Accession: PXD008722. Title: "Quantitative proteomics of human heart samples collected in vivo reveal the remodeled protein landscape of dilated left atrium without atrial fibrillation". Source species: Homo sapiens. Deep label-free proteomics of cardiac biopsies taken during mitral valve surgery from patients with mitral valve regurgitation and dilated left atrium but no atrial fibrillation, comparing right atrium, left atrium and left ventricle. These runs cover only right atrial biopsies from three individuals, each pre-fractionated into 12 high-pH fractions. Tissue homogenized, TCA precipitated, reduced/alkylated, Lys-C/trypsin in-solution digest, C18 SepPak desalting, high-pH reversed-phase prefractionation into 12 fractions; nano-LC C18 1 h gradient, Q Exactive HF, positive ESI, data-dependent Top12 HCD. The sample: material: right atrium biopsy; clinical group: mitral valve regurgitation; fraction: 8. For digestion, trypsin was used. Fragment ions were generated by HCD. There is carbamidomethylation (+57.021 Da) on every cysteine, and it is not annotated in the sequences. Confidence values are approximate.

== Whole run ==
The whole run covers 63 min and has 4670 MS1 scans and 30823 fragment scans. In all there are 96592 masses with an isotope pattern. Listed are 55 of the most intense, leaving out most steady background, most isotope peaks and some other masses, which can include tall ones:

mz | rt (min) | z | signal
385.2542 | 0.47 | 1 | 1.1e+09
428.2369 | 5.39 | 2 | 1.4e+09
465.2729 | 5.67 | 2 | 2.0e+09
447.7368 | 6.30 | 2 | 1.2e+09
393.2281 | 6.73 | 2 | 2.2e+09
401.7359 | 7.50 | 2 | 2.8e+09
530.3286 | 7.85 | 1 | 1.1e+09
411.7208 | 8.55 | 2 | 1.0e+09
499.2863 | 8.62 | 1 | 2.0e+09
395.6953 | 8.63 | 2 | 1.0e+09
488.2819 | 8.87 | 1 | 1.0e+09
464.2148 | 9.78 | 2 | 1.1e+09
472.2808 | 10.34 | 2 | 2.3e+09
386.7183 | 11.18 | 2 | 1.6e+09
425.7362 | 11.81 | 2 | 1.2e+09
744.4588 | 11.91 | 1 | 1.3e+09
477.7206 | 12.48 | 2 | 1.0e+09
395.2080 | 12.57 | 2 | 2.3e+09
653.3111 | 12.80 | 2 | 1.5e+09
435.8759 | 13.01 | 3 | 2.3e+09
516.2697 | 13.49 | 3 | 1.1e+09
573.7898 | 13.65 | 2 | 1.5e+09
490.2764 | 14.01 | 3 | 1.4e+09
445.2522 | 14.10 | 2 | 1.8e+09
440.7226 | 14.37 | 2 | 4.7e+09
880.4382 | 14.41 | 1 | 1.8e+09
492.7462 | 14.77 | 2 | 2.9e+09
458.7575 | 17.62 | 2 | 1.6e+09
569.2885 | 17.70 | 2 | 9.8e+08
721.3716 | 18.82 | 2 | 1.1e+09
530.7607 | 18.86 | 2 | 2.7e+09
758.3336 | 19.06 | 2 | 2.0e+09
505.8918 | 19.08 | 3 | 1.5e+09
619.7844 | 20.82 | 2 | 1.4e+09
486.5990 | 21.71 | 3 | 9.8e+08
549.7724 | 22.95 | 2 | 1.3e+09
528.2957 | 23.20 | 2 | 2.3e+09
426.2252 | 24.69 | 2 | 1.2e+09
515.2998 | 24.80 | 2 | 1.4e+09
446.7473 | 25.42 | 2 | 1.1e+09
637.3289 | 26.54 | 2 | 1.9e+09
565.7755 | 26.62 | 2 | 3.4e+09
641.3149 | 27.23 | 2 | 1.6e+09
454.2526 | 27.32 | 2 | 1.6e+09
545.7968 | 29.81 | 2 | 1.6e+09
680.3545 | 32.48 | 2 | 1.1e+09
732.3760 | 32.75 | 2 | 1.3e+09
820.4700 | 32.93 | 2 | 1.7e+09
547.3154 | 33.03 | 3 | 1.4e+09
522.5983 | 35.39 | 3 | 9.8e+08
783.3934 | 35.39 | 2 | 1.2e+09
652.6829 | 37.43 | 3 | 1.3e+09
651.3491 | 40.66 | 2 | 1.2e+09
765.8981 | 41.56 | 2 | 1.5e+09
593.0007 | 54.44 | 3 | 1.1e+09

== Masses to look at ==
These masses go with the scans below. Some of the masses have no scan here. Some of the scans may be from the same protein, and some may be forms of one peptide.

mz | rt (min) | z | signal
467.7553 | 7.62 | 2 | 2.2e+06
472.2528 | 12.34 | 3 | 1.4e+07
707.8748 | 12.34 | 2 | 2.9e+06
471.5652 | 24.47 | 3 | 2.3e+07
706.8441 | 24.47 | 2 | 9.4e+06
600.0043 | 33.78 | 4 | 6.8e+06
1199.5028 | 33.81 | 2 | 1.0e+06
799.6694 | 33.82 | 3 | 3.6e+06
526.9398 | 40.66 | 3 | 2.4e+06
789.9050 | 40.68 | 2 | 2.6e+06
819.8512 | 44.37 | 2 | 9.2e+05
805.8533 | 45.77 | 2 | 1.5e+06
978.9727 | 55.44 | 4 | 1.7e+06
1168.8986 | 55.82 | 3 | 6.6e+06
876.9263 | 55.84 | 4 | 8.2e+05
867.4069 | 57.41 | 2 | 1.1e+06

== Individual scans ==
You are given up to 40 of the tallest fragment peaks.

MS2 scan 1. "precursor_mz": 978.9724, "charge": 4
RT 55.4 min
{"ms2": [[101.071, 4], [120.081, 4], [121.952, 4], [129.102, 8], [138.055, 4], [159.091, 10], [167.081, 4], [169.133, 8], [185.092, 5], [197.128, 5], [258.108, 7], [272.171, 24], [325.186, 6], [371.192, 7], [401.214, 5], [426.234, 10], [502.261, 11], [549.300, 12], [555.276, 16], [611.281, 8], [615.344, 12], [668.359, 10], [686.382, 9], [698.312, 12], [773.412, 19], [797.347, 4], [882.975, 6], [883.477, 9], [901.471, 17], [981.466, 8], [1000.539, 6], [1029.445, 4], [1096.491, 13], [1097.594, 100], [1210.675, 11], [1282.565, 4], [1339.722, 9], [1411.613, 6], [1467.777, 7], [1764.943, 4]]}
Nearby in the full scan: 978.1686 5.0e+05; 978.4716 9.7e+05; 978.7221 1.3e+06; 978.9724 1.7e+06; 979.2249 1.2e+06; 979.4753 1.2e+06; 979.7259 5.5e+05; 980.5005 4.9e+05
Leading candidate: DYKGFSPSVDWETVDFDSAPSIQELPVQSAITEPR as its M+2 isotope (confidence 0.99)
From: Sulfite oxidase, mitochondrial (SUOX, P51687)
Peak assignments: y2 (272.171), y3 (401.214), y4 (502.261), y5 (615.344), y6 (686.382), y7 (773.412), y8 (901.471), y9 (1000.539), y10 (1097.594), y10(2+) (549.300), y11 (1210.675), y12 (1339.722), y13 (1467.777), y16 (1764.943), y16(2+) (882.975), b5 (611.281), b6 (698.312), b9 (981.466), b10 (1096.491), b11 (1282.565), b12 (1411.613), b18-H2O(2+) (1029.445), internal-SP-H2O (167.081), internal-PV-CO (169.133), internal-SP (185.092), internal-PV (197.128), internal-QE (258.108), internal-PVQ (325.186), internal-IQE (371.192), internal-PSIQ (426.234), internal-PSIQE (555.276), internal-PSIQEL (668.359), Imm-Q (101.071), Imm-F (120.081), Imm-W (159.091), y16(2+) isotope (883.477)

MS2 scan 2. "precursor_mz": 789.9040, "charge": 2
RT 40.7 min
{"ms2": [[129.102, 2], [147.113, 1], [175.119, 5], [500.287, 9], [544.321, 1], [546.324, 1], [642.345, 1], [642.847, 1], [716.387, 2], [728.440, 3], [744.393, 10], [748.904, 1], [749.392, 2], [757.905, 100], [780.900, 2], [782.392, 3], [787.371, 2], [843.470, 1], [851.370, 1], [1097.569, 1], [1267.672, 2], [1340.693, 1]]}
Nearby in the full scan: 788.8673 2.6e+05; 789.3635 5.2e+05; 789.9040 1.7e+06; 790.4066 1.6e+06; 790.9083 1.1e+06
Leading candidate: M(ox)FGIDRDAIAQAVR (confidence 0.99)
From: Transketolase (TKT, P29401)
Peak assignments: y1 (175.119), y5 (544.321), y7 (728.440), y8 (843.470), y9(2+) (500.287), y12(2+) (642.847), y13(2+) (716.387), b7 (851.370), y10-NH3 (1097.569), y12-NH3 (1267.672), b7-CH4SO (787.371), b13-CH4SO (1340.693), prec-CH4SO(2+) (757.905), prec-H2O(2+) (780.900)

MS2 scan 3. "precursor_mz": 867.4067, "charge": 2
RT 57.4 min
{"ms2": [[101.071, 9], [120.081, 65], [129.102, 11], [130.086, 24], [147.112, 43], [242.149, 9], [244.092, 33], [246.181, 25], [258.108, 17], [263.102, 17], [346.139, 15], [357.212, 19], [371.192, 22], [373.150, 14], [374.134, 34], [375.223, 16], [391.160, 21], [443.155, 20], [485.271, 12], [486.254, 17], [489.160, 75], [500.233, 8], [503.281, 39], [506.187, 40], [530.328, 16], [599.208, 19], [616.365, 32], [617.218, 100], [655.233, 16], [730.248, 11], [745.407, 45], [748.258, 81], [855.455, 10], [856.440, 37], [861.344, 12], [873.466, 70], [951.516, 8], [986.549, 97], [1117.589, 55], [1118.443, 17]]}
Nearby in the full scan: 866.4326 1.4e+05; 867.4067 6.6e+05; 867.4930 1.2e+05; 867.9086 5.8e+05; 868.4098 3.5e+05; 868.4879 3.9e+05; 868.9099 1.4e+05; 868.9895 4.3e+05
Leading candidate: (pyro)-QDFDQMLQEIQEVK (confidence 0.99)
From: Proton-coupled zinc antiporter SLC30A9, mitochondrial (SLC30A9, Q6PML9)
Peak assignments: y1 (147.112), y2 (246.181), y3 (375.223), y4 (503.281), y5 (616.365), y6 (745.407), y7 (873.466), y8 (986.549), y9 (1117.589), b3 (374.134), b4 (489.160), b5 (617.218), b6 (748.258), b7 (861.344), b9 (1118.443), y1-H2O (129.102), y1-NH3 (130.086), y3-H2O (357.212), y4-H2O (485.271), y4-NH3 (486.254), y7-H2O (855.455), y7-NH3 (856.440), b5-H2O (599.208), b6-H2O (730.248), a3 (346.139), internal-LQ (242.149), internal-DQ (244.092), internal-QE (258.108), internal-DF (263.102), internal-LQE (371.192), internal-FDQ (391.160), internal-EIQE (500.233), internal-DFDQ (506.187), Imm-Q (101.071), Imm-F (120.081)

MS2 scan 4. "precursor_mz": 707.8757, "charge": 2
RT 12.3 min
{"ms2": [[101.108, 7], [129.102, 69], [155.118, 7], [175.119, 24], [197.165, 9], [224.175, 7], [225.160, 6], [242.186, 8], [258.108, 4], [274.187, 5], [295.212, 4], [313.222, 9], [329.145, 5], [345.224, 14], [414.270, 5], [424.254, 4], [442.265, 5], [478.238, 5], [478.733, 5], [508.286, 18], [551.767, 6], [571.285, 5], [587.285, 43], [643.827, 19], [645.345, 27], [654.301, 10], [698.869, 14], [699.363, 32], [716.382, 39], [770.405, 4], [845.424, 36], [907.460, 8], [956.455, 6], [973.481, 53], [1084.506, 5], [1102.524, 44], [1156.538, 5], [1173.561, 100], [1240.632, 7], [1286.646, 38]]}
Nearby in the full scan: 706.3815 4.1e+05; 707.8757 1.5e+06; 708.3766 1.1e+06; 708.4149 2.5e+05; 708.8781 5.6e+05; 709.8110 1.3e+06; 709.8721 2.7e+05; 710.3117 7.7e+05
Leading candidate: KLAEQEAHYAVR (confidence 0.99)
From: GTPase IMAP family member 4 (GIMAP4, Q9NUV9)
Peak assignments: y1 (175.119), y2 (274.187), y3 (345.224), y4 (508.286), y5 (645.345), y6 (716.382), y7 (845.424), y8 (973.481), y9 (1102.524), y9(2+) (551.767), y10 (1173.561), y10(2+) (587.285), y11 (1286.646), y11(2+) (643.827), b2 (242.186), b3 (313.222), b4 (442.265), b6 (699.363), b7 (770.405), b8 (907.460), b10(2+) (571.285), b11 (1240.632), y8-NH3 (956.455), y8-H2O(2+) (478.238), y8-NH3(2+) (478.733), y9-H2O (1084.506), y10-NH3 (1156.538), b2-H2O (224.175), b2-NH3 (225.160), b3-H2O (295.212), b4-H2O (424.254), a1 (101.108), a4 (414.270), prec-H2O(2+) (698.869), internal-EQ (258.108), internal-AEQ (329.145)

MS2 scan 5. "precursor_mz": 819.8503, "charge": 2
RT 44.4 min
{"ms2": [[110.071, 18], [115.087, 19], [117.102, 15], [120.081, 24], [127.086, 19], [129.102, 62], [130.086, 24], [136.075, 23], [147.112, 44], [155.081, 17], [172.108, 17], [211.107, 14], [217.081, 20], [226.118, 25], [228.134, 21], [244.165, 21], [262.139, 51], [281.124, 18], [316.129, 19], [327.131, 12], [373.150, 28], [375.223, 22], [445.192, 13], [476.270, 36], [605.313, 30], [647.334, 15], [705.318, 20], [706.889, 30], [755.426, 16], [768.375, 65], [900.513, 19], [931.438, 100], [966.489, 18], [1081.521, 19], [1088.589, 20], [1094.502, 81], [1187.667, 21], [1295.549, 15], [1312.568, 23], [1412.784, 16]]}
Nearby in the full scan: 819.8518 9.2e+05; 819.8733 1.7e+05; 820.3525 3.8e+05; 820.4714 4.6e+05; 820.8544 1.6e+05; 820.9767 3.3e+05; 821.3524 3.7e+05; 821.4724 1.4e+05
Leading candidate: GDGPW(diox)YYYETIDK (confidence 0.90)
From: NADH dehydrogenase [ubiquinone] 1 beta subcomplex subunit 5, mitochondrial (NDUFB5, O43674)
Peak assignments: y1 (147.112), y2 (262.139), y3 (375.223), y4 (476.270), y5 (605.313), y6 (768.375), y7 (931.438), y8 (1094.502), y9 (1312.568), y10(2+) (705.318), b4 (327.131), y1-H2O (129.102), y1-NH3 (130.086), y9-NH3 (1295.549), internal-GP-CO (127.086), internal-GP (155.081), internal-PW(diox) (316.129), internal-GPW(diox) (373.150), Imm-Y (136.075)

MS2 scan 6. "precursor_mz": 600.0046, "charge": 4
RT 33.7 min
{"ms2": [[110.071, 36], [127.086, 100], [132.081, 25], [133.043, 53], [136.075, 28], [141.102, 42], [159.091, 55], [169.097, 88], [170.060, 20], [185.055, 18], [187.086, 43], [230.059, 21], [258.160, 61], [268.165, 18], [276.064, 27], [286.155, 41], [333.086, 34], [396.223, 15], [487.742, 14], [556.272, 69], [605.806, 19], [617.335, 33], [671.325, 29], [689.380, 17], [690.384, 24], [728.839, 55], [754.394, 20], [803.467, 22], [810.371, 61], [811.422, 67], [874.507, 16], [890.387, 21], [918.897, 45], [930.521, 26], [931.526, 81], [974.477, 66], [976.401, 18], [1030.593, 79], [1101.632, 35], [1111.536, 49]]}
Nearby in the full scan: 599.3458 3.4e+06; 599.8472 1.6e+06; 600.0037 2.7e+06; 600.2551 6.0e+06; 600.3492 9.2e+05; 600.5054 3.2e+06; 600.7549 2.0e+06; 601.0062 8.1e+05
Leading candidate: VWCDGCYDMVHYGHSNQLR (confidence 0.99)
From: Ethanolamine-phosphate cytidylyltransferase (PCYT2, Q99447)
Peak assignments: y5 (617.335), y6 (754.394), y7 (811.422), y8 (974.477), y8(2+) (487.742), y9 (1111.536), y9(2+) (556.272), y10(2+) (605.806), y11(2+) (671.325), y12(2+) (728.839), y13(2+) (810.371), y14(2+) (890.387), y15(2+) (918.897), y16(2+) (976.401), b2 (286.155), a2 (258.160), internal-CD (276.064), internal-CDG (333.086), Imm-H (110.071), Imm-C(cam) (133.043), Imm-Y (136.075), Imm-W (159.091)

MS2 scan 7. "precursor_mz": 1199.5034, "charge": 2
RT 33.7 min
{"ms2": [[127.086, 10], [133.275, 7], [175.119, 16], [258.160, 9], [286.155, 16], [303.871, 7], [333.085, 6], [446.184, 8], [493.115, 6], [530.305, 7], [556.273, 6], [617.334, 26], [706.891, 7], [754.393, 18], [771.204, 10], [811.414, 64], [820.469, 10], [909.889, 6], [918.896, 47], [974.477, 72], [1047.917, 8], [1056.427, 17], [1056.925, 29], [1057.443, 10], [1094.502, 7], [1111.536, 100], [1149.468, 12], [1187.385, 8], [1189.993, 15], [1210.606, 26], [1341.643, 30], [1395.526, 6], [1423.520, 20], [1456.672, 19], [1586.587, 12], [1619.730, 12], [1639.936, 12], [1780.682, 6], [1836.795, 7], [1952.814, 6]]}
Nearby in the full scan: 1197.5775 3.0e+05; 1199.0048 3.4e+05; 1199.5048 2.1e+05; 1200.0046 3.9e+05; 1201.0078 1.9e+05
Leading candidate: VWCDGCYDMVHYGHSNQLR as its M+1 isotope (confidence 0.99)
From: Ethanolamine-phosphate cytidylyltransferase (PCYT2, Q99447)
Peak assignments: y1 (175.119), y4 (530.305), y5 (617.334), y6 (754.393), y7 (811.414), y8 (974.477), y9 (1111.536), y9(2+) (556.273), y10 (1210.606), y11 (1341.643), y12 (1456.672), y13 (1619.730), y15 (1836.795), y15(2+) (918.896), y17(2+) (1056.427), y18(2+) (1149.468), b2 (286.155), b3 (446.184), b9 (1187.385), b11 (1423.520), b12 (1586.587), y9-NH3 (1094.502), y15-H2O(2+) (909.889), y17-NH3(2+) (1047.917), a2 (258.160), a11 (1395.526), prec-H2O(2+) (1189.993), internal-CDG (333.085), internal-CDGC (493.115), y17(2+) isotope (1056.925)

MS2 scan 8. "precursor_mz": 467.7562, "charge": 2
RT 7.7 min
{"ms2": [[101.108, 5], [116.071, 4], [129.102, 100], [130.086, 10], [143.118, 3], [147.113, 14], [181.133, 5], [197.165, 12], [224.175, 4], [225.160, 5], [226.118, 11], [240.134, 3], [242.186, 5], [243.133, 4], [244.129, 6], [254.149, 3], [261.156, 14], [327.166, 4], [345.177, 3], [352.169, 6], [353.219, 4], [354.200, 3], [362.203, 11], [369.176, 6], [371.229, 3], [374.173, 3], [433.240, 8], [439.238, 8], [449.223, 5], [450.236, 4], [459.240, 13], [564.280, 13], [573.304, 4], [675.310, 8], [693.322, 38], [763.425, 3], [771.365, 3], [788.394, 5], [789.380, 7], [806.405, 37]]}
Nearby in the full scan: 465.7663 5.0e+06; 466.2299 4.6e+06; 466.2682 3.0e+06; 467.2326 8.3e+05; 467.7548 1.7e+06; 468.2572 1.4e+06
Leading candidate: KLEMATNK (confidence 0.99)
From: Switch-associated protein 70 (SWAP70, Q9UH65)
Peak assignments: y1 (147.113), y2 (261.156), y3 (362.203), y4 (433.240), y5 (564.280), y6 (693.322), y7 (806.405), b2 (242.186), b3 (371.229), b5 (573.304), b7 (788.394), y1-H2O (129.102), y1-NH3 (130.086), y2-NH3 (244.129), y3-NH3 (345.177), y6-H2O (675.310), y7-NH3 (789.380), b2-H2O (224.175), b2-NH3 (225.160), b3-H2O (353.219), b3-NH3 (354.200), b7-NH3 (771.365), a1 (101.108), prec-NH3(2+) (459.240), internal-LE (243.133), internal-LEM (374.173)

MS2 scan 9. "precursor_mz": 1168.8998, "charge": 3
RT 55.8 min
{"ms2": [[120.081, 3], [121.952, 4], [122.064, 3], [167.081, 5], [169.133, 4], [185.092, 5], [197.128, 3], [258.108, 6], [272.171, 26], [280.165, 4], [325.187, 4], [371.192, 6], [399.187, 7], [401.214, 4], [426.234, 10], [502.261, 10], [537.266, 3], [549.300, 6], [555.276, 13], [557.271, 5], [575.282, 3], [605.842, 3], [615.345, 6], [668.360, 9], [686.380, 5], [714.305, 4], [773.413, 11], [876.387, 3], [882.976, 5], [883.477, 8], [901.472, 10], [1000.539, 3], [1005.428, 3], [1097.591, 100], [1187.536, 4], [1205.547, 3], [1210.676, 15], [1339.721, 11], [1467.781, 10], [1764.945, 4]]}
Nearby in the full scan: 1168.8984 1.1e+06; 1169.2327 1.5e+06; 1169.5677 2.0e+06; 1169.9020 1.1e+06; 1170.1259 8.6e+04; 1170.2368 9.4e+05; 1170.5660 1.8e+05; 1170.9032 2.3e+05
Leading candidate: GFSPSVDWETVDFDSAPSIQELPVQSAITEPR (confidence 0.99)
From: Sulfite oxidase, mitochondrial (SUOX, P51687)
Peak assignments: y2 (272.171), y3 (401.214), y4 (502.261), y5 (615.345), y6 (686.380), y7 (773.413), y8 (901.472), y9 (1000.539), y10 (1097.591), y10(2+) (549.300), y11 (1210.676), y11(2+) (605.842), y12 (1339.721), y13 (1467.781), y16 (1764.945), y16(2+) (882.976), b6 (575.282), b8 (876.387), b9 (1005.428), b11 (1205.547), b6-H2O (557.271), b11-H2O (1187.536), internal-SP-H2O (167.081), internal-PV-CO (169.133), internal-SP (185.092), internal-PV (197.128), internal-QE (258.108), internal-PVQ (325.187), internal-IQE (371.192), internal-PSVD (399.187), internal-PSIQ (426.234), internal-PSIQE (555.276), internal-PSIQEL (668.360), internal-PSVDWE (714.305), Imm-F (120.081), y16(2+) isotope (883.477)

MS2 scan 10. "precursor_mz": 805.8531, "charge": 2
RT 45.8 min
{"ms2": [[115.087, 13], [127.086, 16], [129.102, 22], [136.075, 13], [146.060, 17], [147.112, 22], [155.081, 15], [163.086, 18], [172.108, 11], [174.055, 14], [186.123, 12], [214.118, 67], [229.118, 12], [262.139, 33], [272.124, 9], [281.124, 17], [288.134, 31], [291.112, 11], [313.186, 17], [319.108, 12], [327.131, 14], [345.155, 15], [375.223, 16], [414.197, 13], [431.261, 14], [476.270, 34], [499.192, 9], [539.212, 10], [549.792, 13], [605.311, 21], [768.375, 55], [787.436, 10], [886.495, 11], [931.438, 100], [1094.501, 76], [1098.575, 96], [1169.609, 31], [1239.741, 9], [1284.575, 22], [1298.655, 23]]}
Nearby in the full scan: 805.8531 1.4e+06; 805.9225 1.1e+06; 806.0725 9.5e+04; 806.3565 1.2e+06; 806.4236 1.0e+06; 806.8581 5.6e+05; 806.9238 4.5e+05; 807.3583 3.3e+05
Relative to scan 5, this peptide measures about 27.99 Da lighter. Shared peaks include that scan's y1, y2, y3, y4, y5, y6, y7 and y8. Moved by the same mass: scan 5's y9 to 1284.575.
Leading candidate: GDGPW(kyn)YYYETIDK (confidence 0.90)
From: NADH dehydrogenase [ubiquinone] 1 beta subcomplex subunit 5, mitochondrial (NDUFB5, O43674)
Peak assignments: y1 (147.112), y2 (262.139), y3 (375.223), y4 (476.270), y5 (605.311), y6 (768.375), y7 (931.438), y8 (1094.501), y9 (1284.575), b4 (327.131), y1-H2O (129.102), b5-H2O (499.192), internal-GP-CO (127.086), internal-GP (155.081), internal-ID (229.118), internal-PW(kyn) (288.134), internal-GPW(kyn) (345.155), Imm-Y (136.075)

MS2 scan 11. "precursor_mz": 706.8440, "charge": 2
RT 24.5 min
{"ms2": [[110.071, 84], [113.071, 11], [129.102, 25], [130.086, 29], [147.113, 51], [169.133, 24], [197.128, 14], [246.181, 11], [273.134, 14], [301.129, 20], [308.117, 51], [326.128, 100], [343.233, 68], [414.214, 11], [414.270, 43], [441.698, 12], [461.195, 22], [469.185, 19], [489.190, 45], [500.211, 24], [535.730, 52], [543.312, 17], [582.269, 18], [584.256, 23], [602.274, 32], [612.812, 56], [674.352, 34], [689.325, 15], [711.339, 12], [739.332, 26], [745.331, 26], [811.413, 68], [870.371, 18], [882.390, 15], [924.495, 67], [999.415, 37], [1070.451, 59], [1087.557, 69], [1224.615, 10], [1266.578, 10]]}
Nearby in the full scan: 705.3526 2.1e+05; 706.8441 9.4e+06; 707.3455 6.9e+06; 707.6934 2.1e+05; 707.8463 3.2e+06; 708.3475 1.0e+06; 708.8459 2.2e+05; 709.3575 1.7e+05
Leading candidate: GMHYLHMEAPVK (confidence 0.99)
From: Mitogen-activated protein kinase kinase kinase 20 (MAP3K20, Q9NYL2)
Peak assignments: y1 (147.113), y2 (246.181), y3 (343.233), y4 (414.270), y5 (543.312), y6 (674.352), y7 (811.413), y8 (924.495), y9 (1087.557), y10 (1224.615), y10(2+) (612.812), b3 (326.128), b4 (489.190), b5 (602.274), b6 (739.332), b7 (870.371), b8 (999.415), b8(2+) (500.211), b9 (1070.451), b9(2+) (535.730), b10(2+) (584.256), b11 (1266.578), y1-H2O (129.102), y1-NH3 (130.086), b3-H2O (308.117), a4 (461.195), a6 (711.339), internal-PV-CO (169.133), internal-PV (197.128), internal-HY-CO (273.134), internal-HY (301.129), internal-HYL (414.214), internal-HMEA (469.185), Imm-H (110.071)

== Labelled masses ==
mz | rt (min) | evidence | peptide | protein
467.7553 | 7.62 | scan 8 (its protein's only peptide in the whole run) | KLEMATNK | SWAP70 (rests on one peptide)
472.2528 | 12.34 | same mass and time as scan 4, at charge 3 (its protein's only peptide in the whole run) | KLAEQEAHYAVR | GIMAP4 (rests on one peptide)
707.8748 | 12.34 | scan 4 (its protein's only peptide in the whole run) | KLAEQEAHYAVR | GIMAP4 (rests on one peptide)
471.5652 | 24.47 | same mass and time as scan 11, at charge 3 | GMHYLHMEAPVK | MAP3K20
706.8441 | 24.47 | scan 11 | GMHYLHMEAPVK | MAP3K20
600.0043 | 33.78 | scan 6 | VWCDGCYDMVHYGHSNQLR | PCYT2
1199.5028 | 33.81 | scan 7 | VWCDGCYDMVHYGHSNQLR as its M+1 isotope | PCYT2
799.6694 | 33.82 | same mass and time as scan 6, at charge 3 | VWCDGCYDMVHYGHSNQLR | PCYT2
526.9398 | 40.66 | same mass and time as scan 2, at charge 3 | M(ox)FGIDRDAIAQAVR | TKT
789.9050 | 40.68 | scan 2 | M(ox)FGIDRDAIAQAVR | TKT
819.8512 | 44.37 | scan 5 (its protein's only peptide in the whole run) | GDGPW(diox)YYYETIDK | NDUFB5 (rests on one peptide)
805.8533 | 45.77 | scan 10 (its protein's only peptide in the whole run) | GDGPW(kyn)YYYETIDK | NDUFB5 (rests on one peptide)
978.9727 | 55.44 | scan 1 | DYKGFSPSVDWETVDFDSAPSIQELPVQSAITEPR as its M+2 isotope | SUOX
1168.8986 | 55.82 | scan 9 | GFSPSVDWETVDFDSAPSIQELPVQSAITEPR | SUOX
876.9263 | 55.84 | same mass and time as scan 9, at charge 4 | GFSPSVDWETVDFDSAPSIQELPVQSAITEPR | SUOX
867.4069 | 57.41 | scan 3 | (pyro)-QDFDQMLQEIQEVK | SLC30A9

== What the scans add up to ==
- Scans 1 and 9: 2 peptides of Sulfite oxidase, mitochondrial (SUOX, P51687). These scans cover residues 399-433 of its 545 residues.